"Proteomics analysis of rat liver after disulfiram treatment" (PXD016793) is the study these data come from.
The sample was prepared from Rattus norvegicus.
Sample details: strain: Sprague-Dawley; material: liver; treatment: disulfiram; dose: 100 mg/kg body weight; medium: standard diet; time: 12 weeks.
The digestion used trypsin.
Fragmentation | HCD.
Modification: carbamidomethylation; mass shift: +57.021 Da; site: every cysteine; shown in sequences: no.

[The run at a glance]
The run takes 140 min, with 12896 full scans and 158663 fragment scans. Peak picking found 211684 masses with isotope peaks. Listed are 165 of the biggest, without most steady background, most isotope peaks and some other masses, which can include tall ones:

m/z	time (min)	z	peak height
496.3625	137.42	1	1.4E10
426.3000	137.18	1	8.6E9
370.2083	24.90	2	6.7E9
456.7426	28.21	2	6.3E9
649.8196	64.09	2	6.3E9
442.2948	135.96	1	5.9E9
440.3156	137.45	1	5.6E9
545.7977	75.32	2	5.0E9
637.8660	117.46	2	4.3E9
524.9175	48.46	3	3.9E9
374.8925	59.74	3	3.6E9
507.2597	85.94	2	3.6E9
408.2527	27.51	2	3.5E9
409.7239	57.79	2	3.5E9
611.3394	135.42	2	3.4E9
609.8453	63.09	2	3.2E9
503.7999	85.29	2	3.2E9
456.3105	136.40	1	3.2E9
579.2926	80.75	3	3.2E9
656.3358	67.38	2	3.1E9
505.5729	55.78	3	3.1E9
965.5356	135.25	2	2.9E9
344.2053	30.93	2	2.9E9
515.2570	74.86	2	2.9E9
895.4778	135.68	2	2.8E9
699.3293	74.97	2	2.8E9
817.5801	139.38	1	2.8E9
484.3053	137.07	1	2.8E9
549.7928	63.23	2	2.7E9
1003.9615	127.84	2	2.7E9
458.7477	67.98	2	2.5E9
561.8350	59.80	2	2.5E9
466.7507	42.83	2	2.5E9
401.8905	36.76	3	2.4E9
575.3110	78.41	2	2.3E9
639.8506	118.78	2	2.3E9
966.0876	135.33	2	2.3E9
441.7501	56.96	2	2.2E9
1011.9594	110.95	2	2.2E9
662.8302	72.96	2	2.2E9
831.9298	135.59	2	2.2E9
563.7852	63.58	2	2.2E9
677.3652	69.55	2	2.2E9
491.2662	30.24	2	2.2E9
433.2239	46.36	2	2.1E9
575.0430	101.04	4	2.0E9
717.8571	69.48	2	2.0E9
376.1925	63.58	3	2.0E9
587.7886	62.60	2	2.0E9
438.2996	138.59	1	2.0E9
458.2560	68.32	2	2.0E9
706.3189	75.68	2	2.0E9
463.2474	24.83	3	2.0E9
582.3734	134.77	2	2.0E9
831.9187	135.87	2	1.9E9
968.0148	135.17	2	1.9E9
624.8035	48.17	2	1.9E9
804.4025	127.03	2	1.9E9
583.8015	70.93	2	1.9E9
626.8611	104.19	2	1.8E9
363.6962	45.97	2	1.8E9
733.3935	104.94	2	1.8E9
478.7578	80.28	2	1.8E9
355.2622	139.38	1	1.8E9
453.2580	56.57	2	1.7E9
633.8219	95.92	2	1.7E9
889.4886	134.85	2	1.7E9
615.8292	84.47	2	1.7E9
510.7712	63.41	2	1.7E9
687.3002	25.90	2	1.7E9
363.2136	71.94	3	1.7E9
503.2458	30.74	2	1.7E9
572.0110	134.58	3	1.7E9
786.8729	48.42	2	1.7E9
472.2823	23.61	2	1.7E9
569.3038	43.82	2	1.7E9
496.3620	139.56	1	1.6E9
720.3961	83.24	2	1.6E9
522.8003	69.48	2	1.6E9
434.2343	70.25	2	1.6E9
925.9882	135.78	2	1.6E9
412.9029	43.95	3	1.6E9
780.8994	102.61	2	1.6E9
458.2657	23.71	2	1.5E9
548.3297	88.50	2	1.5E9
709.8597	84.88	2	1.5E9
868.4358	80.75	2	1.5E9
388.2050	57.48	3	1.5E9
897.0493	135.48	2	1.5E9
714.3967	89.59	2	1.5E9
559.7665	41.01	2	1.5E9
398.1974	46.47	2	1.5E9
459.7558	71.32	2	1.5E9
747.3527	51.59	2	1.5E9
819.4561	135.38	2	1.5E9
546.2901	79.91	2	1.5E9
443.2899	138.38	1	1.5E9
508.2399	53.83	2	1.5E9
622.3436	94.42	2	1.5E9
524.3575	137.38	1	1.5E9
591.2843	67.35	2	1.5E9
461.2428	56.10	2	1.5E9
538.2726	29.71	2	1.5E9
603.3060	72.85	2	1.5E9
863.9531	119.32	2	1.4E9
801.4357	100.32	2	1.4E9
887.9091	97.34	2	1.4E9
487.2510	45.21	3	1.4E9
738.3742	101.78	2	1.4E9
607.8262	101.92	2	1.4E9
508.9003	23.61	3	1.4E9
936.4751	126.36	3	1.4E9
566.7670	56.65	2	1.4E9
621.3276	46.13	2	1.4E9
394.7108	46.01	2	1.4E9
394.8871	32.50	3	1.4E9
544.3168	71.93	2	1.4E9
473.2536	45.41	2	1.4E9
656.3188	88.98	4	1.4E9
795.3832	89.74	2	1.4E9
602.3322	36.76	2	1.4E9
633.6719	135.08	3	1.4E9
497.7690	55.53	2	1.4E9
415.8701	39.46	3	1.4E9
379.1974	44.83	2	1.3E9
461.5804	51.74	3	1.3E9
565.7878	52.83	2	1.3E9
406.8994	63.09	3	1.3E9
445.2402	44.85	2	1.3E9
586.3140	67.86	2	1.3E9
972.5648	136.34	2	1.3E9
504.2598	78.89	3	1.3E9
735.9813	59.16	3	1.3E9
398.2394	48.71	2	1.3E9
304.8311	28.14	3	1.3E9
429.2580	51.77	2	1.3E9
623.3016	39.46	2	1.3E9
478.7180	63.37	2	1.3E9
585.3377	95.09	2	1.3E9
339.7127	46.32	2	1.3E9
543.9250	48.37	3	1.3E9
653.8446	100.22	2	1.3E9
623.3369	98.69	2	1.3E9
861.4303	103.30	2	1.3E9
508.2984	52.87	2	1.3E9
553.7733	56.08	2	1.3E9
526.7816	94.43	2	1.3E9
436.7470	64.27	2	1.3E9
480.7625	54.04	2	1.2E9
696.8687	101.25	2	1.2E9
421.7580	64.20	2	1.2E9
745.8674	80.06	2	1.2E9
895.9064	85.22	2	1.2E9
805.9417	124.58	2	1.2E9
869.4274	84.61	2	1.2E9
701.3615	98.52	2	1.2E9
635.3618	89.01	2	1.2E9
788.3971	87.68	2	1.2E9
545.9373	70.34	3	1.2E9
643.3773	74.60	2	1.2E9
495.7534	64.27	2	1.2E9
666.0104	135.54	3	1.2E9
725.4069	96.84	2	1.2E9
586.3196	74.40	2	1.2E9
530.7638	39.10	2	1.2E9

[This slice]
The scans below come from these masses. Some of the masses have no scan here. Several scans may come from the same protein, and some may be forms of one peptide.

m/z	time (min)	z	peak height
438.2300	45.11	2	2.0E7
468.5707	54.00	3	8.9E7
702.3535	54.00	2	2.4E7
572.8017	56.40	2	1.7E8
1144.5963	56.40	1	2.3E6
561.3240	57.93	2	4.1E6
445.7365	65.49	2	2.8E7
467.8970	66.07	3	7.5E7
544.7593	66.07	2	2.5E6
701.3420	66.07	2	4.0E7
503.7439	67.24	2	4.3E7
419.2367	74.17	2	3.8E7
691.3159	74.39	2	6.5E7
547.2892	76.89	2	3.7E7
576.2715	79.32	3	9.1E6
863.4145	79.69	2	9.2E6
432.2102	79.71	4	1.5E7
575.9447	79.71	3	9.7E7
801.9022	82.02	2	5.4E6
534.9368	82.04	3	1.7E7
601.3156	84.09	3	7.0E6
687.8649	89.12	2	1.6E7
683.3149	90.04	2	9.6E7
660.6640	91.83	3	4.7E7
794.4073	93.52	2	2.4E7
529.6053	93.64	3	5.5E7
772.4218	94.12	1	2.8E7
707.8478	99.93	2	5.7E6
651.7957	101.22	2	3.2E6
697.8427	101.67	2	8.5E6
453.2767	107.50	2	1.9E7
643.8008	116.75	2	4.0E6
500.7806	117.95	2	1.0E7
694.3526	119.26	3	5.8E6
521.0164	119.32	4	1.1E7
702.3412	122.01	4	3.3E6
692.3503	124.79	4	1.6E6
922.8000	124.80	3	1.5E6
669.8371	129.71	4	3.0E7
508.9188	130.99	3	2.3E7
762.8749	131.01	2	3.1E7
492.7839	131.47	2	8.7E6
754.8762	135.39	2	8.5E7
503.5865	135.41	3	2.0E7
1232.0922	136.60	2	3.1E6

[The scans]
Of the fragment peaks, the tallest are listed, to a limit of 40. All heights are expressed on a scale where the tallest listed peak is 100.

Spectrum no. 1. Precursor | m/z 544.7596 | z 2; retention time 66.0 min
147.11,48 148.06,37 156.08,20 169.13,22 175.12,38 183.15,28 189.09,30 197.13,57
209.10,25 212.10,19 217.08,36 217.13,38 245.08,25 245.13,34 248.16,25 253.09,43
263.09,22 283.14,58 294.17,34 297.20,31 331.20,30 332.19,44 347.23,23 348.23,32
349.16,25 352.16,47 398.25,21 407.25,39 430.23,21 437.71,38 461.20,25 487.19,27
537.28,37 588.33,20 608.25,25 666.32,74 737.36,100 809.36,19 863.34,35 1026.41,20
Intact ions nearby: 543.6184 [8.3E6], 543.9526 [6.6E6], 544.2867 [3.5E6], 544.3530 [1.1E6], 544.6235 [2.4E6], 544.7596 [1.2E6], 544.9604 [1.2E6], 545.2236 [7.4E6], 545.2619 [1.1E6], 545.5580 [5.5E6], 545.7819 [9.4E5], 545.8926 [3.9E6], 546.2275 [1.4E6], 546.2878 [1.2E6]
Match: VDHAEAFSGR [0.99]
Source protein: Cytochrome P450 2B3 (Cyp2b3, P13107)
Fragment assignments: [(175.12, "y1"), (352.16, "b3"), (437.71, "y8^2"), (537.28, "y5"), (666.32, "y6"), (737.36, "y7")]

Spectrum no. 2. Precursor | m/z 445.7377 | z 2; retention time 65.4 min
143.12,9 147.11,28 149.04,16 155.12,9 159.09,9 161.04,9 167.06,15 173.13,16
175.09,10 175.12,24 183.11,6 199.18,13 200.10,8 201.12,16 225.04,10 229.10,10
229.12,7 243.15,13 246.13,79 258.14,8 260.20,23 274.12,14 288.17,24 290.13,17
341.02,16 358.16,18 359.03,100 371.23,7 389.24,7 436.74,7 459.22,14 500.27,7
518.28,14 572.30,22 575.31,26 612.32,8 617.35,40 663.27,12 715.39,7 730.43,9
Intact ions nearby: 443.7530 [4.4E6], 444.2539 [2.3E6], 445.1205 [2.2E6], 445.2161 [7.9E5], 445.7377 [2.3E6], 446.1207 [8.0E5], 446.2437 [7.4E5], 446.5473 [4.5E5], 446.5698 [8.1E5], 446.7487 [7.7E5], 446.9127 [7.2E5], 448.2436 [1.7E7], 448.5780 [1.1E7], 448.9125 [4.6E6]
Match: CLVEELK [0.99]
Source protein: Cytochrome P450 2B3 (Cyp2b3, P13107) (or a close relative)
Fragment assignments: [(147.11, "y1"), (246.13, "a2"), (260.20, "y2"), (274.12, "b2"), (358.16, "VEE internal"), (371.23, "y3-H2O"), (389.24, "y3"), (436.74, "precursor-H2O^2"), (500.27, "y4-H2O"), (518.28, "y4"), (617.35, "y5"), (730.43, "y6")]

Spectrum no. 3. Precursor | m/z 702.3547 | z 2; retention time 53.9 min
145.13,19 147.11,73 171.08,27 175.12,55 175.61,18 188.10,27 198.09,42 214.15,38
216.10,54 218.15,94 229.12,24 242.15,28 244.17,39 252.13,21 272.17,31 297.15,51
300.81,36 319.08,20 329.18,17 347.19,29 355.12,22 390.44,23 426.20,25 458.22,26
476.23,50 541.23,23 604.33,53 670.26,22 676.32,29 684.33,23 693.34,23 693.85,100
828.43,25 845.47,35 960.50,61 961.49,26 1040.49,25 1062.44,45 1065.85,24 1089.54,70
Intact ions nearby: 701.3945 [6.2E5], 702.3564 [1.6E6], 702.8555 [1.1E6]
Match: QSVEDQIKEEAK [0.99]
Source protein: Cytochrome P450 2B3 (Cyp2b3, P13107)
Fragment assignments: [(147.11, "y1"), (188.10, "a2"), (198.09, "b2-H2O"), (214.15, "QI-CO internal"), (216.10, "b2"), (218.15, "y2"), (229.12, "VE internal"), (242.15, "QI internal"), (297.15, "b3-H2O"), (329.18, "y3-H2O"), (347.19, "y3"), (426.20, "b4-H2O"), (458.22, "y4-H2O"), (476.23, "y4"), (541.23, "b5-H2O"), (604.33, "y5"), (693.34, "precursor-H2O^2"), (693.85, "precursor-NH3^2"), (845.47, "y7"), (960.50, "y8"), (1040.49, "b9-NH3"), (1089.54, "y9")]

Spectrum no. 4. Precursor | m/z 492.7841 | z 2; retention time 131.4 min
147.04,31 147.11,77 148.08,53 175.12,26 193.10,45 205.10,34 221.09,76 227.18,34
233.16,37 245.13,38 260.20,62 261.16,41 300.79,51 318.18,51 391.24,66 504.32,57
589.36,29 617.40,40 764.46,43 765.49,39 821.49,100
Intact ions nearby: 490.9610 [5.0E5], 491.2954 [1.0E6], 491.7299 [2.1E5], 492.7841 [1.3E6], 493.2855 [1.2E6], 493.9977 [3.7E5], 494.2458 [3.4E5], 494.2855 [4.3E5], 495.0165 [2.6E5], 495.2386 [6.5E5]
Match: YGFLLMLK [0.70]; else YGFLIMLK [0.25]; else YGFLLLMK [0.05]
Source protein: Cytochrome P450 2B3 (Cyp2b3, P13107) (or a close relative)
Fragment assignments for the leading candidate: [(147.11, "y1"), (193.10, "a2"), (205.10, "GF internal"), (221.09, "b2"), (227.18, "LL internal"), (233.16, "FL-CO internal"), (245.13, "LM internal"), (260.20, "y2"), (261.16, "FL internal"), (318.18, "GFL internal"), (391.24, "y3"), (504.32, "y4"), (617.40, "y5"), (764.46, "y6"), (821.49, "y7")]

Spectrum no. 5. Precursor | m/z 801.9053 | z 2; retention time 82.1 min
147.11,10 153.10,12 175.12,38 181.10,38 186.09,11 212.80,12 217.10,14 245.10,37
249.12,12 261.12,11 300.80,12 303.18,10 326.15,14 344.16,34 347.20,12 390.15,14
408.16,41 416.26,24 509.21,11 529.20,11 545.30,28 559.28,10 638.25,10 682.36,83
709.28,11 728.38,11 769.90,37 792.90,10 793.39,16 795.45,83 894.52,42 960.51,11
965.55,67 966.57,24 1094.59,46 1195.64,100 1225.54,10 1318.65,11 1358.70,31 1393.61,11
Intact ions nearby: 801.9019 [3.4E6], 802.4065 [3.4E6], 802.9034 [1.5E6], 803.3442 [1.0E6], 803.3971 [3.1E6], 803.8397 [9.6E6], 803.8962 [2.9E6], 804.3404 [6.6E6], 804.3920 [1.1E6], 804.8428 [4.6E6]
Match: M(+15.99)PYTEAVIHEIQR [0.99]
Source protein: Cytochrome P450 2B3 (Cyp2b3, P13107) (or a close relative)
Fragment assignments: [(175.12, "y1"), (181.10, "b2-CH4SO"), (217.10, "a2"), (245.10, "b2"), (261.12, "PY internal"), (303.18, "y2"), (344.16, "b3-CH4SO"), (390.15, "b3-H2O"), (408.16, "b3"), (416.26, "y3"), (509.21, "b4"), (545.30, "y4"), (638.25, "b5"), (682.36, "y5"), (709.28, "b6"), (728.38, "y12^2"), (769.90, "precursor-CH4SO^2"), (792.90, "precursor-H2O^2"), (793.39, "precursor-NH3^2"), (795.45, "y6"), (894.52, "y7"), (965.55, "y8"), (1094.59, "y9"), (1195.64, "y10"), (1358.70, "y11")]

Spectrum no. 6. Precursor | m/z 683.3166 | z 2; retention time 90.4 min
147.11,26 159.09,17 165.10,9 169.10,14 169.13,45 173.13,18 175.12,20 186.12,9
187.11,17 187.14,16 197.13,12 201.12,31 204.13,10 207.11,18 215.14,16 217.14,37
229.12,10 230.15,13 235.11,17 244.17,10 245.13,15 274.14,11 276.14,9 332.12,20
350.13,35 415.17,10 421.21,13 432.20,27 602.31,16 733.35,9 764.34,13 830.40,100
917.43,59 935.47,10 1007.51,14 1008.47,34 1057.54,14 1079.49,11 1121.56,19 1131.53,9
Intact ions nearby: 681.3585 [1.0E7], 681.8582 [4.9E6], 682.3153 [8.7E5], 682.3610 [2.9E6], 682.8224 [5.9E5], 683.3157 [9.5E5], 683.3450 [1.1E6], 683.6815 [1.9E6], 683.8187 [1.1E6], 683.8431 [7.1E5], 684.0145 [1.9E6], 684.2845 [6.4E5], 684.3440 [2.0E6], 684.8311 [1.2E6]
Match: FSDVSPMGLPCR [0.99]
Source protein: Cytochrome P450 2B3 (Cyp2b3, P13107)
Fragment assignments: [(169.10, "VS-H2O internal"), (175.12, "y1"), (187.11, "VS internal"), (207.11, "a2"), (235.11, "b2"), (332.12, "b3-H2O"), (350.13, "b3"), (415.17, "y3-NH3"), (432.20, "y3"), (602.31, "y5"), (733.35, "y6"), (830.40, "y7"), (917.43, "y8"), (1131.53, "y10")]

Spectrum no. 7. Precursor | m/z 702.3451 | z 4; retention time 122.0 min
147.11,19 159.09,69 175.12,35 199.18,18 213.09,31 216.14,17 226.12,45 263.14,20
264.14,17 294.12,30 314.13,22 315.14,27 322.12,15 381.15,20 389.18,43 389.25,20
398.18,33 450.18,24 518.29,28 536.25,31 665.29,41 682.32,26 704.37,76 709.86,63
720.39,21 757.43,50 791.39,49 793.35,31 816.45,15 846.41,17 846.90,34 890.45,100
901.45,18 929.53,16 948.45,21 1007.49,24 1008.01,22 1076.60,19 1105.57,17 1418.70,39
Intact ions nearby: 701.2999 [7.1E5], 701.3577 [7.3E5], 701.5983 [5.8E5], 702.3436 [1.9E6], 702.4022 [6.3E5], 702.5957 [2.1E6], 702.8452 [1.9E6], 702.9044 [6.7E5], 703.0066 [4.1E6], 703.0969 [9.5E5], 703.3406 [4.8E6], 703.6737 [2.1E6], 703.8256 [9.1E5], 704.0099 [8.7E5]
Match: PQYFEQPDTFNPEHFLDANGALKK [0.90]
Source protein: Cytochrome P450 2B3 (Cyp2b3, P13107)
Fragment assignments: [(147.11, "y1"), (226.12, "b2"), (314.13, "PDT internal"), (389.18, "b3"), (536.25, "b4"), (665.29, "b5"), (720.39, "y13^2"), (793.35, "b6"), (816.45, "y8"), (901.45, "y16^2"), (929.53, "y9"), (1007.49, "y18^2"), (1076.60, "y10")]

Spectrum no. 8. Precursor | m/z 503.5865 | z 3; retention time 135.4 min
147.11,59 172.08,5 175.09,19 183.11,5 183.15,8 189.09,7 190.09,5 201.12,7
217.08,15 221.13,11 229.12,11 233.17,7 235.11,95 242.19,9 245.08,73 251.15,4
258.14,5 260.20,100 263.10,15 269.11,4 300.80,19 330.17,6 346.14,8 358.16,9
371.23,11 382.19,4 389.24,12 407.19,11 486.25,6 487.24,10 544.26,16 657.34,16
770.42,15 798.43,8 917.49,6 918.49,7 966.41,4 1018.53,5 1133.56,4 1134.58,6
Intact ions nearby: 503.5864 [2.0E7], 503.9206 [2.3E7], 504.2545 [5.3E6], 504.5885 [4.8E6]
Match: DFIDTFLLHMEK [0.99]
Source protein: Cytochrome P450 2B3 (Cyp2b3, P13107)
Fragment assignments: [(147.11, "y1"), (235.11, "a2"), (258.14, "y2-H2O"), (263.10, "b2"), (330.17, "IDT internal"), (382.19, "LHM internal"), (407.19, "y3"), (544.26, "y4"), (657.34, "y5"), (770.42, "y6"), (917.49, "y7"), (918.49, "y7 isotope"), (1018.53, "y8"), (1133.56, "y9")]

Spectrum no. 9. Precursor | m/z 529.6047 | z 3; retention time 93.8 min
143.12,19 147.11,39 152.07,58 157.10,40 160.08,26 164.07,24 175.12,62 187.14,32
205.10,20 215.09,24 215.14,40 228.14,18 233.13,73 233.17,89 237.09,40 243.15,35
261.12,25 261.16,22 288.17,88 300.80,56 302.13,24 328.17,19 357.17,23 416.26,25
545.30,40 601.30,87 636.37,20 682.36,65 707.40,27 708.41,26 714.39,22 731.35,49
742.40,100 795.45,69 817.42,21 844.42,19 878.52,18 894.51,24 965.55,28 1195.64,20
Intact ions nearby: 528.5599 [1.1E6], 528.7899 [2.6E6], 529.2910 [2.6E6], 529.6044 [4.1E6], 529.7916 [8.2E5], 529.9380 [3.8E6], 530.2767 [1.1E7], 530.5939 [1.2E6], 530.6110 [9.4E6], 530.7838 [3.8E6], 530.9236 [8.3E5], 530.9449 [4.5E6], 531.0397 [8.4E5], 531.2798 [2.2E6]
Against scan 5, the neutral mass is about 16.00 Da lighter. The peaks in common include that scan's y1, y3, y4, y5, y6, y7, y8 and y10.
Match: MPYTEAVIHEIQR [0.99]
Source protein: Cytochrome P450 2B3 (Cyp2b3, P13107) (or a close relative)
Fragment assignments: [(175.12, "y1"), (302.13, "TEA internal"), (416.26, "y3"), (545.30, "y4"), (682.36, "y5"), (795.45, "y6"), (894.51, "y7"), (965.55, "y8"), (1195.64, "y10")]

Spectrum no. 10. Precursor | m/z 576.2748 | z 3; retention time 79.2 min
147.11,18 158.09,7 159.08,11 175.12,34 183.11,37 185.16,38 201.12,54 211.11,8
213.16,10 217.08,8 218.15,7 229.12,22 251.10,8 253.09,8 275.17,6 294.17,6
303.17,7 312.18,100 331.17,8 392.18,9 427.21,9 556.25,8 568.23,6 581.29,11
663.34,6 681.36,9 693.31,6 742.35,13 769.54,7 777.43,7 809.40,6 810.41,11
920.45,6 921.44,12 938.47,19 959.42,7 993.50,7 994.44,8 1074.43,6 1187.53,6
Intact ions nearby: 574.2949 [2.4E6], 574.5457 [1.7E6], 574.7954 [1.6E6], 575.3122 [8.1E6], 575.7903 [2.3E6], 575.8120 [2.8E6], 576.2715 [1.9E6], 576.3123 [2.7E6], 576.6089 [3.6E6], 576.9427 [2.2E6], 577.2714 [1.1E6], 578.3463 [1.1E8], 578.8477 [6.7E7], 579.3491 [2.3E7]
Match: EVLDYIDHSVEN(+0.98)HR [0.99]
Source protein: Cytochrome P450 2B3 (Cyp2b3, P13107)
Fragment assignments: [(158.09, "y1-NH3"), (175.12, "y1"), (185.16, "VL-CO internal"), (201.12, "a2"), (211.11, "b2-H2O"), (213.16, "VL internal"), (229.12, "b2"), (253.09, "DH internal"), (294.17, "y2-H2O"), (312.18, "y2"), (392.18, "LDY internal"), (427.21, "y3"), (556.25, "y4"), (693.31, "y11^2"), (742.35, "y6"), (994.44, "y8")]

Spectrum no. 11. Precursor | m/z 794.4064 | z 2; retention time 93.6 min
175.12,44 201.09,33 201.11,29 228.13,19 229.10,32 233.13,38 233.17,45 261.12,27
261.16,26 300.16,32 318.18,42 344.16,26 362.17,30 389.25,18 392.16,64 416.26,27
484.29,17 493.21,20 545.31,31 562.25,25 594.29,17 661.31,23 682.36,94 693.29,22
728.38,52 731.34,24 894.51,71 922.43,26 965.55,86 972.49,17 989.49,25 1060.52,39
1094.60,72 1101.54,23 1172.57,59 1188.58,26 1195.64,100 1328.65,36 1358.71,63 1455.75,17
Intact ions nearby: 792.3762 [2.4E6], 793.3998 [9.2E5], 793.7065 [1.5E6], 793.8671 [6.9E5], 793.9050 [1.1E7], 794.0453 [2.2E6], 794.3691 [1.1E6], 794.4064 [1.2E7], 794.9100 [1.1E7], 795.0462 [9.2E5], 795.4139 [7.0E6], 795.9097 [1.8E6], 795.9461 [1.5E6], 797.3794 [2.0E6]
Match: MPYTEAVIHEIQR at M+1 [0.99]
Source protein: Cytochrome P450 2B3 (Cyp2b3, P13107) (or a close relative)
Fragment assignments: [(175.12, "y1"), (201.09, "EA internal"), (201.11, "a2"), (229.10, "b2"), (233.13, "PY-CO internal"), (261.12, "PY internal"), (300.16, "EAV internal"), (344.16, "PYT-H2O internal"), (362.17, "PYT internal"), (392.16, "b3"), (416.26, "y3"), (493.21, "b4"), (545.31, "y4"), (562.25, "PYTEA internal"), (682.36, "y5"), (693.29, "b6"), (728.38, "y12^2"), (894.51, "y7"), (965.55, "y8"), (1094.60, "y9"), (1195.64, "y10"), (1358.71, "y11"), (1455.75, "y12")]

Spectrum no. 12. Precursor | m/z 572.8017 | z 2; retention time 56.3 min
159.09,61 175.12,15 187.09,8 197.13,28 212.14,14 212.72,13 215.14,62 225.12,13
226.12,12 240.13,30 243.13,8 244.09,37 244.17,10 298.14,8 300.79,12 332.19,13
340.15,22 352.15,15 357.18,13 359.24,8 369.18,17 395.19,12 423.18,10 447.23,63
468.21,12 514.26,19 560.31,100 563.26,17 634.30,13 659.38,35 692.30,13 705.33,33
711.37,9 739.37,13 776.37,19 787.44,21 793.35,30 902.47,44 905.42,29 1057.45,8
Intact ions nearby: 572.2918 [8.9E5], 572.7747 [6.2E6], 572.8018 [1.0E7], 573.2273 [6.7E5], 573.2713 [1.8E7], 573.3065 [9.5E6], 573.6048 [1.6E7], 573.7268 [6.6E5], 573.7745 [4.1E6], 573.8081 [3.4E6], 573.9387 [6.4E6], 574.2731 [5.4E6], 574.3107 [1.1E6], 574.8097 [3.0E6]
Match: EIDQVIGSQR [0.99]
Source protein: Cytochrome P450 2B3 (Cyp2b3, P13107)
Fragment assignments: [(175.12, "y1"), (215.14, "a2"), (225.12, "b2-H2O"), (243.13, "b2"), (244.09, "DQ internal"), (340.15, "b3-H2O"), (357.18, "IDQ internal"), (447.23, "y4"), (468.21, "b4-H2O"), (560.31, "y5"), (659.38, "y6"), (787.44, "y7"), (902.47, "y8")]

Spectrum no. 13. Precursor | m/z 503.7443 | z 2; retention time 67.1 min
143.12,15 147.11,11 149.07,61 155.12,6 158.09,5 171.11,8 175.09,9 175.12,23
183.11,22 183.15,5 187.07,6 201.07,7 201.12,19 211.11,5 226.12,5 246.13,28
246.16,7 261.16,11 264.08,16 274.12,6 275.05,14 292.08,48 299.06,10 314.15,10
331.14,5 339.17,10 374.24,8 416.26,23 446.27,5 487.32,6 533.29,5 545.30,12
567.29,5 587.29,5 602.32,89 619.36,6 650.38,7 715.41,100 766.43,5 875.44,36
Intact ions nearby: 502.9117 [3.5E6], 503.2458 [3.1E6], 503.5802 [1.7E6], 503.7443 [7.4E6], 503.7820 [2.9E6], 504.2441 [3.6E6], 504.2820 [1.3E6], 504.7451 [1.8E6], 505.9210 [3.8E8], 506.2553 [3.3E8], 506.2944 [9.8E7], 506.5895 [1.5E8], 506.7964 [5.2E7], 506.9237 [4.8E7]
Match: MCLGEGIAR [0.99]
Source protein: Cytochrome P450 2B3 (Cyp2b3, P13107)
Fragment assignments: [(143.12, "LG-CO internal"), (158.09, "y1-NH3"), (171.11, "LG internal"), (175.12, "y1"), (187.07, "GE internal"), (246.13, "CL-CO internal"), (246.16, "y2"), (264.08, "a2"), (274.12, "CL internal"), (292.08, "b2"), (331.14, "CLG internal"), (416.26, "y4"), (545.30, "y5"), (602.32, "y6"), (715.41, "y7"), (875.44, "y8")]

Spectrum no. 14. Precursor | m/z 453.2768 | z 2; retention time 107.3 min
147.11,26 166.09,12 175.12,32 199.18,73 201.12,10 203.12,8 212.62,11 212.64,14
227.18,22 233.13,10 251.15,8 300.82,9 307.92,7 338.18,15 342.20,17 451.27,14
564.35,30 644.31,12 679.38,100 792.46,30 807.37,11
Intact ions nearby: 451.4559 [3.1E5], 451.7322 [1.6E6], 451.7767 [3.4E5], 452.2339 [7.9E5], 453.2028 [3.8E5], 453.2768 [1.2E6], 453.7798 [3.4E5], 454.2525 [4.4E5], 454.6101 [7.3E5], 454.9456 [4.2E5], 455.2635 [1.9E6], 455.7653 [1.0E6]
Match: LLDLLYR [0.99]
Source protein: Cytochrome P450 2B3 (Cyp2b3, P13107)
Fragment assignments: [(175.12, "y1"), (199.18, "a2"), (227.18, "b2"), (338.18, "y2"), (342.20, "b3"), (451.27, "y3"), (564.35, "y4"), (679.38, "y5"), (792.46, "y6")]

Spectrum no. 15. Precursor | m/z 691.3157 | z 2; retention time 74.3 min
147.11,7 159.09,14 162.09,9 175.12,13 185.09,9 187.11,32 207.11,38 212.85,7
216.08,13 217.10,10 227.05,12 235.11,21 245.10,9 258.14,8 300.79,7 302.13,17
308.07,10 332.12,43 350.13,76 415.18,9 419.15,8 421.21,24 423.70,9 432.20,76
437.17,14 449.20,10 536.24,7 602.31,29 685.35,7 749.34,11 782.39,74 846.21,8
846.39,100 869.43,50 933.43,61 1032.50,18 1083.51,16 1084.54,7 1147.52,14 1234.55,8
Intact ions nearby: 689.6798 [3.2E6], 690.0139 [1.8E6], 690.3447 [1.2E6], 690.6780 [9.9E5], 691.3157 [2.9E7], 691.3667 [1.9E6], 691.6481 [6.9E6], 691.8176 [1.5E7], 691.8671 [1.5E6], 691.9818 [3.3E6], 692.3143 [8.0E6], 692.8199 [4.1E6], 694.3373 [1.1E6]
Compared with scan 6, the neutral mass is about 16.00 Da heavier. The peaks in common include that scan's b2, b3, y1, y3 and y5. Shifted by that mass: that scan's y6 to 749.34, y7 to 846.39, y8 to 933.43, y10 to 1147.52.
Match: FSDVSPM(+15.99)GLPCR [0.99]
Source protein: Cytochrome P450 2B3 (Cyp2b3, P13107)
Fragment assignments: [(175.12, "y1"), (185.09, "SP internal"), (187.11, "VS internal"), (207.11, "a2"), (217.10, "b2-H2O"), (235.11, "b2"), (245.10, "PM(+15.99) internal"), (302.13, "SDV internal"), (332.12, "b3-H2O"), (350.13, "b3"), (415.18, "y7-NH3^2"), (421.21, "a4"), (423.70, "y7^2"), (432.20, "y3"), (449.20, "b4"), (536.24, "b5"), (602.31, "y5"), (685.35, "y6-CH4SO"), (749.34, "y6"), (782.39, "y7-CH4SO"), (846.39, "y7"), (869.43, "y8-CH4SO"), (933.43, "y8"), (1032.50, "y9"), (1147.52, "y10"), (1234.55, "y11")]

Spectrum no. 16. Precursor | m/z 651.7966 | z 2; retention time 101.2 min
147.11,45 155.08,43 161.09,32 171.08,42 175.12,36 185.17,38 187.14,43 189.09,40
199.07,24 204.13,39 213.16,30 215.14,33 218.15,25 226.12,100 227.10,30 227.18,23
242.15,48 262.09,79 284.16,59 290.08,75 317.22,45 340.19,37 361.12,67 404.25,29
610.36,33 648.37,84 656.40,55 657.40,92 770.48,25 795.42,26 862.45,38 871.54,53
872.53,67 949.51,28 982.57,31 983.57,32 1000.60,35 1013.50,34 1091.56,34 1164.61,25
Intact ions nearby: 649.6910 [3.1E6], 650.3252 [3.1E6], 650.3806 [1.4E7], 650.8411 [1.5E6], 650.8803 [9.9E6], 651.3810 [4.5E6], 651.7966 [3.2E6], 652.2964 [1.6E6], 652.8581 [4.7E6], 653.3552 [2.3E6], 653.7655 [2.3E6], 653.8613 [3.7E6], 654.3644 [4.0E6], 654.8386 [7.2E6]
Match: CEAFM(+15.99)PFSIGK [0.99]
Source protein: Cytochrome P450 2B3 (Cyp2b3, P13107)
Fragment assignments: [(147.11, "y1"), (204.13, "y2"), (262.09, "a2"), (290.08, "b2"), (317.22, "y3"), (361.12, "b3"), (404.25, "y4"), (648.37, "y6"), (949.51, "y9-CH4SO"), (1013.50, "y9")]

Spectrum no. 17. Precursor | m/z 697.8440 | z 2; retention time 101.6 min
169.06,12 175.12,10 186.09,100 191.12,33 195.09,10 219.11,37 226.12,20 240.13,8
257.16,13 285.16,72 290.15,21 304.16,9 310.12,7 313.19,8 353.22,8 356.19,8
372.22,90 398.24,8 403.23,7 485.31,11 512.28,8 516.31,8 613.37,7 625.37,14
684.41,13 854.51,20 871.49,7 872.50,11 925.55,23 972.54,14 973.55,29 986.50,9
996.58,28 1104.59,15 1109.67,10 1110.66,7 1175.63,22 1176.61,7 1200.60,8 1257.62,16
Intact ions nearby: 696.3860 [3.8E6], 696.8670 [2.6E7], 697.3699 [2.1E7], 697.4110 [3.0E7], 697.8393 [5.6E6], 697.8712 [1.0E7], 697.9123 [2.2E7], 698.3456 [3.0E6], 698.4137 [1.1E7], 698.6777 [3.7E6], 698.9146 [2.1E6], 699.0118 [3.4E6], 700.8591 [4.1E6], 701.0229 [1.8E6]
Match: HGDVFTVYFGPR [0.80]
Source protein: Cytochrome P450 2B3 (Cyp2b3, P13107), if the peptide is right
Fragment assignments: [(175.12, "y1"), (195.09, "b2"), (310.12, "b3"), (986.50, "y8"), (1200.60, "y10"), (1257.62, "y11")]

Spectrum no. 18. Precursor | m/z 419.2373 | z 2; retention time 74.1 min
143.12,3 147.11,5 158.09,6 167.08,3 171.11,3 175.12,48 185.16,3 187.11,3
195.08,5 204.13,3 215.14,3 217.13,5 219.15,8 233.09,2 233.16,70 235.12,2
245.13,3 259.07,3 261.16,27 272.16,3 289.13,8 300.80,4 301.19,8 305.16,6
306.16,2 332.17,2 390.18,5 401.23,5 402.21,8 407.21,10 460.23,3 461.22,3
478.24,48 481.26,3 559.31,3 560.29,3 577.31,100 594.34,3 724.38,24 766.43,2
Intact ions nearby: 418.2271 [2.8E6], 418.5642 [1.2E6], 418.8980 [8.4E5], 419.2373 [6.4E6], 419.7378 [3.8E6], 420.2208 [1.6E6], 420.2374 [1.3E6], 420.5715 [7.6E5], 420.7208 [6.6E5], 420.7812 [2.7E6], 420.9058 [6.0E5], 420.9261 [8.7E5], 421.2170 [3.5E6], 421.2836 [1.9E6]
Match: LFVATMR [0.99]
Source protein: Cytochrome P450 2B3 (Cyp2b3, P13107)
Fragment assignments: [(143.12, "VA-CO internal"), (158.09, "y1-NH3"), (171.11, "VA internal"), (175.12, "y1"), (233.09, "TM internal"), (233.16, "a2"), (261.16, "b2"), (272.16, "VAT internal"), (289.13, "y2-NH3"), (306.16, "y2"), (390.18, "y3-NH3"), (407.21, "y3"), (460.23, "y4-H2O"), (461.22, "y4-NH3"), (478.24, "y4"), (559.31, "y5-H2O"), (560.29, "y5-NH3"), (577.31, "y5"), (724.38, "y6")]

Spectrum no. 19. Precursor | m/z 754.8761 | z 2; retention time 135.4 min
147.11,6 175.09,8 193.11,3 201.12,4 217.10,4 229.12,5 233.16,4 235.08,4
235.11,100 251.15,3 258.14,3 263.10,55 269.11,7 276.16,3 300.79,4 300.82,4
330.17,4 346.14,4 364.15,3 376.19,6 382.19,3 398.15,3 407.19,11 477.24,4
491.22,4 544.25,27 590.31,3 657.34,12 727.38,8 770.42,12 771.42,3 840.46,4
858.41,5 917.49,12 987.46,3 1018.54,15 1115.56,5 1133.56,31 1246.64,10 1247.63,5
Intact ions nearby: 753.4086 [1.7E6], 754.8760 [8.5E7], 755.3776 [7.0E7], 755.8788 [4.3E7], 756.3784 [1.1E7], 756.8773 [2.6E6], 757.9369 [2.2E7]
The same neutral mass as scan 8, at another charge and at about the same time. Shared peaks include that scan's y1, y3, y4, y5, y6, y7, y8 and y9.
Match: DFIDTFLLHMEK [0.99]
Source protein: Cytochrome P450 2B3 (Cyp2b3, P13107)
Fragment assignments: [(147.11, "y1"), (201.12, "ID-CO internal"), (229.12, "ID internal"), (235.11, "a2"), (251.15, "LH internal"), (258.14, "y2-H2O"), (263.10, "b2"), (269.11, "HM internal"), (276.16, "y2"), (346.14, "DTF-H2O internal"), (364.15, "DTF internal"), (376.19, "b3"), (382.19, "LHM internal"), (398.15, "HME internal"), (407.19, "y3"), (491.22, "b4"), (544.25, "y4"), (657.34, "y5"), (770.42, "y6"), (917.49, "y7"), (1018.54, "y8"), (1115.56, "y9-H2O"), (1133.56, "y9"), (1246.64, "y10")]

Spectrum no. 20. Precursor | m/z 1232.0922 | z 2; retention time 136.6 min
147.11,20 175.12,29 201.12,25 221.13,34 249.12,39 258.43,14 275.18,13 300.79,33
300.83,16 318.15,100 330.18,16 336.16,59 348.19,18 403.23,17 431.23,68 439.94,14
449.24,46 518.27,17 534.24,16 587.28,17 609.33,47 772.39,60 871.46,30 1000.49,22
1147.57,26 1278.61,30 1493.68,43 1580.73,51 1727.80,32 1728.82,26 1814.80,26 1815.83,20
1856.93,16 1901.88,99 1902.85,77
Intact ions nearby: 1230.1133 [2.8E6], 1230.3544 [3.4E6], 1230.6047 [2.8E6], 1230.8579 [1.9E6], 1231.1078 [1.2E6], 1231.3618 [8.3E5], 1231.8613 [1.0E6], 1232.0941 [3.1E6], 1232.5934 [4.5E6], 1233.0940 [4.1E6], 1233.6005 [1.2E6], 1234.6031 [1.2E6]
Match: TFSLISSFSSQMFEVYSDFLK [0.99]
Source protein: Cytochrome P450 2B3 (Cyp2b3, P13107)
Fragment assignments: [(147.11, "y1"), (201.12, "SL internal"), (221.13, "a2"), (249.12, "b2"), (318.15, "b3-H2O"), (330.18, "FSL-H2O internal"), (336.16, "b3"), (348.19, "FSL internal"), (431.23, "b4-H2O"), (449.24, "b4"), (609.33, "y5"), (772.39, "y6"), (871.46, "y7"), (1000.49, "y8"), (1147.57, "y9"), (1278.61, "y10"), (1493.68, "y12"), (1580.73, "y13"), (1727.80, "y14"), (1814.80, "y15"), (1901.88, "y16")]

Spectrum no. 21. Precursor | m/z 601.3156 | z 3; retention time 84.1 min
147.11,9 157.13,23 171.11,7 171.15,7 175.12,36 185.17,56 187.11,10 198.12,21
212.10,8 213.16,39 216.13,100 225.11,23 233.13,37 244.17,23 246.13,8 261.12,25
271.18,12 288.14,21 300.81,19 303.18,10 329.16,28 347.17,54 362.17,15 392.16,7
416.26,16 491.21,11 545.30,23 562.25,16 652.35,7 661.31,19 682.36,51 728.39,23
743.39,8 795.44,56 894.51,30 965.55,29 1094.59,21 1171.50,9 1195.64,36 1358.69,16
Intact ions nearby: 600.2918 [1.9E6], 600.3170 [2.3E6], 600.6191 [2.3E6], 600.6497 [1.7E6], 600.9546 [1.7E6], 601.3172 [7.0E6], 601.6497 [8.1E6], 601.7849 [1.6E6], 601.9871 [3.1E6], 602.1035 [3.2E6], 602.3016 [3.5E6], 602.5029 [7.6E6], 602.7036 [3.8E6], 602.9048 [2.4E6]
Against scan 9, the neutral mass is about 215.13 Da heavier. Shared peaks include that scan's y1, y3, y4, y5, y6, y7, y8 and y10.
Match: SKMPYTEAVIHEIQR [0.99]
Source protein: Cytochrome P450 2B3 (Cyp2b3, P13107)
Fragment assignments: [(171.11, "AV internal"), (175.12, "y1"), (185.17, "VI-CO internal"), (198.12, "b2-H2O"), (213.16, "VI internal"), (216.13, "b2"), (233.13, "PY-CO internal"), (261.12, "PY internal"), (303.18, "y2"), (329.16, "b3-H2O"), (347.17, "b3"), (362.17, "PYT internal"), (392.16, "MPY internal"), (416.26, "y3"), (491.21, "PYTE internal"), (545.30, "y4"), (562.25, "PYTEA internal"), (661.31, "PYTEAV internal"), (682.36, "y5"), (728.39, "y12^2"), (795.44, "y6"), (894.51, "y7"), (965.55, "y8"), (1094.59, "y9"), (1195.64, "y10"), (1358.69, "y11")]

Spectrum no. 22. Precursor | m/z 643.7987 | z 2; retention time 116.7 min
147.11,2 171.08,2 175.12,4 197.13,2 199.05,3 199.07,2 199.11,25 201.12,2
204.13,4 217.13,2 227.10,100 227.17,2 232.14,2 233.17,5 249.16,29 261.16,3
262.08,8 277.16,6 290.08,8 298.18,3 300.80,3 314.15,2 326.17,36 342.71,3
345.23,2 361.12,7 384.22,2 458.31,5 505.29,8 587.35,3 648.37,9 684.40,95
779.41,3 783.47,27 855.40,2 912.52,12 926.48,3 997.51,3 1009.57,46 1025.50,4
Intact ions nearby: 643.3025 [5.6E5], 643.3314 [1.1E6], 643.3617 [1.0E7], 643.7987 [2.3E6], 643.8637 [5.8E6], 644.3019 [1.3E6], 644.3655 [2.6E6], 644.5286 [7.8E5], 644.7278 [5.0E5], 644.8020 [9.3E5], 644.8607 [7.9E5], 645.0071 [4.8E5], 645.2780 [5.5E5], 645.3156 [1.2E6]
Against scan 16, the neutral mass is about 16.00 Da lighter. Recurring here: that scan's b2, b3, y1, y2 and y6. Shifted by that mass: that scan's y9 to 997.51.
Match: CEAFMPFSIGK [0.90]
Source protein: Cytochrome P450 2B3 (Cyp2b3, P13107)
Fragment assignments: [(147.11, "y1"), (204.13, "y2"), (262.08, "a2"), (290.08, "b2"), (361.12, "b3"), (648.37, "y6"), (779.41, "y7"), (926.48, "y8"), (997.51, "y9")]
Likely interfering peptide: LYPEVPEILGR/2 at m/z 643.36, with y1 175.12, y2 232.14, b2 277.16, y3 345.23, y4 458.31, y5 587.35, y6 684.40, y7 783.47, y8 912.52, y9 1009.57

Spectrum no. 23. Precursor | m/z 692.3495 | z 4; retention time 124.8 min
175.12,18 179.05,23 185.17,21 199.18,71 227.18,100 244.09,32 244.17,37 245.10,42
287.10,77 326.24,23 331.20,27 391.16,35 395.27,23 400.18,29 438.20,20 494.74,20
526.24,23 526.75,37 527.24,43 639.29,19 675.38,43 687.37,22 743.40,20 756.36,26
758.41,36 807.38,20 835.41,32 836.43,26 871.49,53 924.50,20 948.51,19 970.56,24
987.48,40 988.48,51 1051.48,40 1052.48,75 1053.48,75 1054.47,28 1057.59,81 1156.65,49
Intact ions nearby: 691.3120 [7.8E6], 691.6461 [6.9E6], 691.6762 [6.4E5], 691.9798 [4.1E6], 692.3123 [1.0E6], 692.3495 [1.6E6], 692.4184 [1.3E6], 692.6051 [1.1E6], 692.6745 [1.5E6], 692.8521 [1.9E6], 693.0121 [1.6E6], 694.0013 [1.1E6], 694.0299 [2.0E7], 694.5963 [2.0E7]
Match: HGDVFTVYFGPRPVVM(+15.99)LCGTQTIR [0.90]
Source protein: Cytochrome P450 2B3 (Cyp2b3, P13107)
Fragment assignments: [(175.12, "y1"), (639.29, "b6-H2O"), (675.38, "y6"), (756.36, "b7"), (835.41, "y7"), (836.43, "b15^2"), (924.50, "y16^2"), (948.51, "y8")]
Likely interfering peptide: LLVSVLEQGLSPK/2 at m/z 691.92, with b2 227.18, y2 244.17, b3 326.24, y3 331.20, y7 758.41, y8 871.49, y9 970.56, y10 1057.59

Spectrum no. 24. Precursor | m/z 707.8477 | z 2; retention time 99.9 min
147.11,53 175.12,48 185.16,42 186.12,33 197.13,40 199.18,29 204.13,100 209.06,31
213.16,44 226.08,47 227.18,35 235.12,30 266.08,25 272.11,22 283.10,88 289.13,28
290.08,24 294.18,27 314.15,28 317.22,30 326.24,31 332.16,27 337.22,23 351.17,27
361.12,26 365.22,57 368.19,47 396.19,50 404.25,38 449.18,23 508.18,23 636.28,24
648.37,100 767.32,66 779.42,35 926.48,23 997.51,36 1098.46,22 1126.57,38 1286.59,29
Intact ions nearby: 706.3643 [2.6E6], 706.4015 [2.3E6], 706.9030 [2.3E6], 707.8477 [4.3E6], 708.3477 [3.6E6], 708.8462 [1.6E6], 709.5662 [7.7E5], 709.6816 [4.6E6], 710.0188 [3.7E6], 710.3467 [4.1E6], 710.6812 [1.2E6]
Against scan 22, the neutral mass is about 128.10 Da heavier. The peaks in common include that scan's y1, y2, y6, y7, y8 and y9.
Match: KCEAFMPFSIGK [0.99]
Source protein: Cytochrome P450 2B3 (Cyp2b3, P13107)
Fragment assignments: [(147.11, "y1"), (186.12, "y2-H2O"), (204.13, "y2"), (272.11, "b2-NH3"), (289.13, "b2"), (290.08, "CE internal"), (314.15, "PFS-H2O internal"), (317.22, "y3"), (332.16, "PFS internal"), (361.12, "CEA internal"), (404.25, "y4"), (508.18, "CEAF internal"), (636.28, "b5"), (648.37, "y6"), (767.32, "b6"), (779.42, "y7"), (926.48, "y8"), (997.51, "y9"), (1098.46, "b9"), (1126.57, "y10"), (1286.59, "y11")]

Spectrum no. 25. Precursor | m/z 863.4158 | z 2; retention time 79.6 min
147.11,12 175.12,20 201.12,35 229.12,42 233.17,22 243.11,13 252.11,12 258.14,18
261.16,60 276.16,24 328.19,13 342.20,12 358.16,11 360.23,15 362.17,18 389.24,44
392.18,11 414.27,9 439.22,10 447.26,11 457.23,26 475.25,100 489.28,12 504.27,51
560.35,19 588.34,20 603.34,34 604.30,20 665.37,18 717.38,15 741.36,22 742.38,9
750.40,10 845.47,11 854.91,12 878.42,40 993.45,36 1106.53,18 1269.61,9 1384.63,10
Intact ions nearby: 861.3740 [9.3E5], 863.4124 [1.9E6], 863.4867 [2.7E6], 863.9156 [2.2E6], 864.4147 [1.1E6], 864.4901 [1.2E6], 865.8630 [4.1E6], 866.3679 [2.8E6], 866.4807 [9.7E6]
Compared with scan 10, this peptide measures about 0.99 Da lighter. Recurring here: that scan's b2 and y1. Moved by the same mass: scan 10's y6 to 741.36, y8 to 993.45.
Match: EVLDYIDHSVENHR [0.99]
Source protein: Cytochrome P450 2B3 (Cyp2b3, P13107)
Fragment assignments: [(175.12, "y1"), (201.12, "a2"), (229.12, "b2"), (328.19, "VLD internal"), (342.20, "b3"), (392.18, "LDY internal"), (439.22, "b4-H2O"), (457.23, "b4"), (741.36, "y6"), (854.91, "precursor-NH3^2"), (878.42, "y7"), (993.45, "y8"), (1106.53, "y9"), (1269.61, "y10"), (1384.63, "y11")]

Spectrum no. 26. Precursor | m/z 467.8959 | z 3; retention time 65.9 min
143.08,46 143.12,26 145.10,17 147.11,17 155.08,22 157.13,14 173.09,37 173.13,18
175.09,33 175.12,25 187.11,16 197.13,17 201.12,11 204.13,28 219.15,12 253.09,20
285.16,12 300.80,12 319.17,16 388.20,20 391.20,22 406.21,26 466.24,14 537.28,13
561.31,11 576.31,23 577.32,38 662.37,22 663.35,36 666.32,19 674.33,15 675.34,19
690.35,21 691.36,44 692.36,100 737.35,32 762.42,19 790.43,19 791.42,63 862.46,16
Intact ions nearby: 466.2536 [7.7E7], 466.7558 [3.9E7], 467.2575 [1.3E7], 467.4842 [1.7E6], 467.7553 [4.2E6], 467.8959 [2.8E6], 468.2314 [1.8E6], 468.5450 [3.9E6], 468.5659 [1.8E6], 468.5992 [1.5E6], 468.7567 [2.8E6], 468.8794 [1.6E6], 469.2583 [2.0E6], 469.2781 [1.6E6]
Relative to scan 1, the neutral mass is about 313.16 Da heavier. The two peak together, so the shorter may have broken off the longer in the ion source. Recurring here: scan 1's y1, y5, y6 and y7.
Match: EALVDHAEAFSGR [0.99]
Source protein: Cytochrome P450 2B3 (Cyp2b3, P13107)
Fragment assignments: [(173.09, "a2"), (175.12, "y1"), (319.17, "y3"), (466.24, "y4"), (537.28, "y5"), (666.32, "y6"), (737.35, "y7")]

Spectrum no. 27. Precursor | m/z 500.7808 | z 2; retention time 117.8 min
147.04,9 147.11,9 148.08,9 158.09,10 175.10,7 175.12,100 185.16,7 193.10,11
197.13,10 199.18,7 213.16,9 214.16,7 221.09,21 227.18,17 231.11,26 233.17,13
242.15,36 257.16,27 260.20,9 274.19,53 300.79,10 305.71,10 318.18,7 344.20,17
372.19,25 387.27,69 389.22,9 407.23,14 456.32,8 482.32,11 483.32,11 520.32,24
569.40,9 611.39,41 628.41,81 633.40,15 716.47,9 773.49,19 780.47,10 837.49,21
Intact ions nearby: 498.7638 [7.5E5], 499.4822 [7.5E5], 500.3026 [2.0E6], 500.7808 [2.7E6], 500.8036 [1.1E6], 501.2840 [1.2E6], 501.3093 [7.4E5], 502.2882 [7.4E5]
Match: YGFLLM(+15.99)LK [0.70]; else YGFLIM(+15.99)LK [0.25]; else YGFLLLM(+15.99)K [0.05]
Source protein: Cytochrome P450 2B3 (Cyp2b3, P13107) (or a close relative)
Fragment assignments for the leading candidate: [(147.11, "y1"), (193.10, "a2"), (221.09, "b2"), (260.20, "y2"), (389.22, "y3-H2O"), (407.23, "y3"), (456.32, "y4-CH4SO"), (520.32, "y4"), (569.40, "y5-CH4SO"), (633.40, "y5"), (716.47, "y6-CH4SO"), (773.49, "y7-CH4SO"), (780.47, "y6"), (837.49, "y7")]

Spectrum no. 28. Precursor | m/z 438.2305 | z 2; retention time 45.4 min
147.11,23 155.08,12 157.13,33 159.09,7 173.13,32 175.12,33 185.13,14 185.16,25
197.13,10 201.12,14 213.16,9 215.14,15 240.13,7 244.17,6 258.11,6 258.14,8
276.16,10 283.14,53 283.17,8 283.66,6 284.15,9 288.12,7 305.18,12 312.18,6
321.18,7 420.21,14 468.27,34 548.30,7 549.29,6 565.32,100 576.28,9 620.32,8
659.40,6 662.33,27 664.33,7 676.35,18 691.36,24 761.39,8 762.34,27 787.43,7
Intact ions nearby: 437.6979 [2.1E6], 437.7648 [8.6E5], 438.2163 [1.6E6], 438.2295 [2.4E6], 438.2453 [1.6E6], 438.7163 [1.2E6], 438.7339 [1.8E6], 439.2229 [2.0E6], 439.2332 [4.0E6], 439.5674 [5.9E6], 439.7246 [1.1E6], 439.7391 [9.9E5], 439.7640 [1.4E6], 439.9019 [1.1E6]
Match: YFPGVHR [0.98]
Source protein: Cytochrome P450 2B3 (Cyp2b3, P13107)
Fragment assignments: [(175.12, "y1"), (283.14, "a2"), (312.18, "y2"), (468.27, "y4"), (548.30, "y5-NH3"), (565.32, "y5")]

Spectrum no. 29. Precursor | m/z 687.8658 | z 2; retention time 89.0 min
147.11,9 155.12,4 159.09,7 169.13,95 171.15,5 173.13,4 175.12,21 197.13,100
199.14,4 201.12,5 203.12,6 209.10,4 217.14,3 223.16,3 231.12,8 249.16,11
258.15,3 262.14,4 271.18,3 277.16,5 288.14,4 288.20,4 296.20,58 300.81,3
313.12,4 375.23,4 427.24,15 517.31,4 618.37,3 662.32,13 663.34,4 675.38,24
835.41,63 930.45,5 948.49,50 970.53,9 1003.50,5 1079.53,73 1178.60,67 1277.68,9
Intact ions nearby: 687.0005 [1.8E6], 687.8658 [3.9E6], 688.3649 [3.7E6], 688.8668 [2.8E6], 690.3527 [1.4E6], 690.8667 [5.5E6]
Against scan 23, the neutral mass is about 1391.65 Da lighter. Shared peaks include scan 23's y1, y6, y7 and y8.
Match: PVVMLCGTQTIR [0.99]
Source protein: Cytochrome P450 2B3 (Cyp2b3, P13107)
Fragment assignments: [(169.13, "a2"), (171.15, "VV-CO internal"), (175.12, "y1"), (197.13, "b2"), (199.14, "VV internal"), (203.12, "VM-CO internal"), (231.12, "VM internal"), (271.18, "y2-NH3"), (288.20, "y2"), (296.20, "b3"), (427.24, "b4"), (517.31, "y4"), (618.37, "y5"), (675.38, "y6"), (835.41, "y7"), (948.49, "y8"), (1079.53, "y9"), (1178.60, "y10"), (1277.68, "y11")]

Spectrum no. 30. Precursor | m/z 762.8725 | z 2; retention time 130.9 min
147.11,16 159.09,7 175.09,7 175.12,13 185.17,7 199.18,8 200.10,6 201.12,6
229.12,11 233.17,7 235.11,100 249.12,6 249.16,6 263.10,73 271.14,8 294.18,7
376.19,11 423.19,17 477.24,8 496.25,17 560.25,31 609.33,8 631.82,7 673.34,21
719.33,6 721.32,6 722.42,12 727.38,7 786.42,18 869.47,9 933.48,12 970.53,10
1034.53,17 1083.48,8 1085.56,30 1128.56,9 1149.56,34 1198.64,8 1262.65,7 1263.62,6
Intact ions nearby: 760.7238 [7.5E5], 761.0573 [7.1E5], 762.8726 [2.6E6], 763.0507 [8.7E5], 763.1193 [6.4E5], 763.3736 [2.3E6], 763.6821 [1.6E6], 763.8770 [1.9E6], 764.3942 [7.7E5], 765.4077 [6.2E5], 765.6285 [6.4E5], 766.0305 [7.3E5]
Relative to scan 8, the neutral mass is about 15.99 Da heavier. Shared peaks include that scan's b2 and y1. Shifted by that mass: scan 8's y3 to 423.19, y4 to 560.25, y5 to 673.34, y6 to 786.42, y7 to 933.48.
Match: DFIDTFLLHM(+15.99)EK [0.99]
Source protein: Cytochrome P450 2B3 (Cyp2b3, P13107)
Fragment assignments: [(147.11, "y1"), (201.12, "ID-CO internal"), (229.12, "ID internal"), (235.11, "a2"), (249.12, "TF internal"), (263.10, "b2"), (376.19, "b3"), (423.19, "y3"), (496.25, "y4-CH4SO"), (560.25, "y4"), (609.33, "y5-CH4SO"), (631.82, "y10^2"), (673.34, "y5"), (721.32, "b6-H2O"), (722.42, "y6-CH4SO"), (786.42, "y6"), (933.48, "y7"), (970.53, "y8-CH4SO"), (1034.53, "y8"), (1085.56, "y9-CH4SO"), (1149.56, "y9"), (1198.64, "y10-CH4SO"), (1262.65, "y10")]

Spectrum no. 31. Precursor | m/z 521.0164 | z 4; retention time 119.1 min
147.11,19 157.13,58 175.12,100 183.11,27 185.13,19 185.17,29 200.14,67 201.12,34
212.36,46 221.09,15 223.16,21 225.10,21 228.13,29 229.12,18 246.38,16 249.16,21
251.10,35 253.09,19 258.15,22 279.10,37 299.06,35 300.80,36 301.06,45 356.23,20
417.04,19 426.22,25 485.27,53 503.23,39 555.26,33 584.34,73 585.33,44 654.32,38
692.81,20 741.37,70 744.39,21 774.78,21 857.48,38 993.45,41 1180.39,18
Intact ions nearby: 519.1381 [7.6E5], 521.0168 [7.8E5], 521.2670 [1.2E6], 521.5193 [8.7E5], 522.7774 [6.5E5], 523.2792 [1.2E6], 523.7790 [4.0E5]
Relative to scan 25, this peptide measures about 355.22 Da heavier. Recurring here: scan 25's y1, y6 and y8. Shifted by that mass: that scan's b2 to 584.34 (b5 here).
Match: NLKEVLDYIDHSVENHR [0.99]
Source protein: Cytochrome P450 2B3 (Cyp2b3, P13107)
Fragment assignments: [(175.12, "y1"), (200.14, "a2"), (201.12, "EV-CO internal"), (225.10, "HS internal"), (228.13, "b2"), (229.12, "EV internal"), (251.10, "DY-CO internal"), (253.09, "DH internal"), (279.10, "DY internal"), (356.23, "b3"), (426.22, "y3"), (485.27, "b4"), (555.26, "y4"), (584.34, "b5"), (654.32, "y5"), (692.81, "y11^2"), (741.37, "y6"), (993.45, "y8")]

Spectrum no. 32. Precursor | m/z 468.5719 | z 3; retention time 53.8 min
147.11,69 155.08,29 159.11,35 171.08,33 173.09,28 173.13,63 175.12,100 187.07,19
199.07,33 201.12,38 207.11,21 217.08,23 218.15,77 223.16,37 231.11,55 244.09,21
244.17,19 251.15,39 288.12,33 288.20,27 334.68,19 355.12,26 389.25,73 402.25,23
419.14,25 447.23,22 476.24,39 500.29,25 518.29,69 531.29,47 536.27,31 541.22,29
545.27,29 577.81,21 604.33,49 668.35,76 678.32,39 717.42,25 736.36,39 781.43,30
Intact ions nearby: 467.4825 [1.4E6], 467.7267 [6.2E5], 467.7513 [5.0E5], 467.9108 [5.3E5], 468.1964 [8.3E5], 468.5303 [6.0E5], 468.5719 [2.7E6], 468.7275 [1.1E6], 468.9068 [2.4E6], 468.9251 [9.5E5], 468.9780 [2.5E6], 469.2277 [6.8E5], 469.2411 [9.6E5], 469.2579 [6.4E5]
Same neutral mass as scan 3, in a different charge state and at about the same time. Shared peaks include scan 3's y1, y2, y4 and y5.
Match: QSVEDQIKEEAK [0.99]
Source protein: Cytochrome P450 2B3 (Cyp2b3, P13107)
Fragment assignments: [(147.11, "y1"), (199.07, "b2-NH3"), (201.12, "y2-NH3"), (218.15, "y2"), (476.24, "y4"), (536.27, "y9-H2O^2"), (541.22, "b5-H2O"), (545.27, "y9^2"), (604.33, "y5"), (717.42, "y6")]

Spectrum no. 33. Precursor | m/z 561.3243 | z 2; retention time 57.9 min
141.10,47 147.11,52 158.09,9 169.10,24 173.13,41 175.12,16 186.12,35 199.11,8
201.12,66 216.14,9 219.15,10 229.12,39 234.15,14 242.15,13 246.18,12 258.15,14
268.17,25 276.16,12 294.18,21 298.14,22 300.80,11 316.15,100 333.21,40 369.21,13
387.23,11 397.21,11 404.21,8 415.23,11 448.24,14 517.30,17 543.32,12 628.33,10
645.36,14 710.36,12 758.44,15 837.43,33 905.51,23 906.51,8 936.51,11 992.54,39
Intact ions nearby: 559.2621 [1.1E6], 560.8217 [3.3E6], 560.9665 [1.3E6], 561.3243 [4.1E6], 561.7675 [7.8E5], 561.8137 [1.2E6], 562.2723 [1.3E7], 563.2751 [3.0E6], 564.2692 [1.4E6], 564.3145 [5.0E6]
Match: KSFIQLQEK at M+1 [0.99]
Source protein: Cytochrome P450 2B3 (Cyp2b3, P13107)
Fragment assignments: [(147.11, "y1"), (199.11, "b2-NH3"), (216.14, "b2"), (258.15, "y2-H2O"), (276.16, "y2"), (404.21, "y3"), (517.30, "y4"), (628.33, "y5-NH3"), (645.36, "y5"), (758.44, "y6"), (905.51, "y7"), (992.54, "y8")]

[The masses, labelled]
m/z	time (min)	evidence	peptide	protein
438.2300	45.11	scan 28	YFPGVHR	Cyp2b3
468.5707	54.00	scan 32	QSVEDQIKEEAK	Cyp2b3
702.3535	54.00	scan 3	QSVEDQIKEEAK	Cyp2b3
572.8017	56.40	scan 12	EIDQVIGSQR	Cyp2b3
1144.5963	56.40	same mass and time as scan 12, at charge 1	EIDQVIGSQR	Cyp2b3
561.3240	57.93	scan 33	KSFIQLQEK at M+1	Cyp2b3
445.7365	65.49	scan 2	CLVEELK	Cyp2b3 (or a close relative)
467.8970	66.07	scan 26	EALVDHAEAFSGR	Cyp2b3
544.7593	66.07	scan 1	VDHAEAFSGR	Cyp2b3
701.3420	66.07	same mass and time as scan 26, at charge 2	EALVDHAEAFSGR	Cyp2b3
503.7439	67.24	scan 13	MCLGEGIAR	Cyp2b3
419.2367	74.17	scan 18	LFVATMR	Cyp2b3
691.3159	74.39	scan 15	FSDVSPM(+15.99)GLPCR	Cyp2b3
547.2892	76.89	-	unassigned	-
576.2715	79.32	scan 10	EVLDYIDHSVEN(+0.98)HR	Cyp2b3
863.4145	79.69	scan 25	EVLDYIDHSVENHR	Cyp2b3
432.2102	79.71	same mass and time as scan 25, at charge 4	EVLDYIDHSVENHR	Cyp2b3
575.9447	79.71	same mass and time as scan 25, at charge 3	EVLDYIDHSVENHR	Cyp2b3
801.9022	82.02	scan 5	M(+15.99)PYTEAVIHEIQR	Cyp2b3 (or a close relative)
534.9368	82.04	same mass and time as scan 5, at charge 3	M(+15.99)PYTEAVIHEIQR	Cyp2b3 (or a close relative)
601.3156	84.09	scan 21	SKMPYTEAVIHEIQR	Cyp2b3
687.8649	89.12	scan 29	PVVMLCGTQTIR	Cyp2b3
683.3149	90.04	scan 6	FSDVSPMGLPCR	Cyp2b3
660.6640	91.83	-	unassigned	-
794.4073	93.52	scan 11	MPYTEAVIHEIQR at M+1	Cyp2b3 (or a close relative)
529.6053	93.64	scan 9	MPYTEAVIHEIQR	Cyp2b3 (or a close relative)
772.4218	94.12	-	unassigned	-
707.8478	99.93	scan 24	KCEAFMPFSIGK	Cyp2b3
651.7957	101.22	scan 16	CEAFM(+15.99)PFSIGK	Cyp2b3
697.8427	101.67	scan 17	HGDVFTVYFGPR (uncertain)	Cyp2b3, if the peptide is right
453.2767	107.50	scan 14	LLDLLYR	Cyp2b3
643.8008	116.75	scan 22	CEAFMPFSIGK	Cyp2b3
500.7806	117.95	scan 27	YGFLLM(+15.99)LK (I or L uncertain)	Cyp2b3 (or a close relative)
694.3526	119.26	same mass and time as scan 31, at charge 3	NLKEVLDYIDHSVENHR	Cyp2b3
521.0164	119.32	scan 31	NLKEVLDYIDHSVENHR	Cyp2b3
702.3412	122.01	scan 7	PQYFEQPDTFNPEHFLDANGALKK	Cyp2b3
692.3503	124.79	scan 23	HGDVFTVYFGPRPVVM(+15.99)LCGTQTIR	Cyp2b3
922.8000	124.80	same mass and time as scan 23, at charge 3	HGDVFTVYFGPRPVVM(+15.99)LCGTQTIR	Cyp2b3
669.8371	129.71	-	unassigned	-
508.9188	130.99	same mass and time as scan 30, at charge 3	DFIDTFLLHM(+15.99)EK	Cyp2b3
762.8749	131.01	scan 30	DFIDTFLLHM(+15.99)EK	Cyp2b3
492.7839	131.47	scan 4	YGFLLMLK (I or L uncertain)	Cyp2b3 (or a close relative)
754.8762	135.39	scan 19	DFIDTFLLHMEK	Cyp2b3
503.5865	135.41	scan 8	DFIDTFLLHMEK	Cyp2b3
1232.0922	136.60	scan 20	TFSLISSFSSQMFEVYSDFLK	Cyp2b3

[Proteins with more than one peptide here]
- Scans 1, 2, 3, 4, 5, 6, 7, 8, 9, 10, 11, 12, 13, 14, 15, 16, 18, 19, 20, 21, 22, 23, 24, 25, 26, 27, 28, 29, 30, 31, 32 and 33: 23 peptides of Cytochrome P450 2B3 (Cyp2b3, P13107). These scans cover residues 53-98, 127-133, 140-158, 198-232, 237-253, 263-274, 309-316, 327-336, 344-370, 399-433 and 435-443 of its 491 residues. 3 of the peptides could also come from a close relative. Scan 17 may belong here too.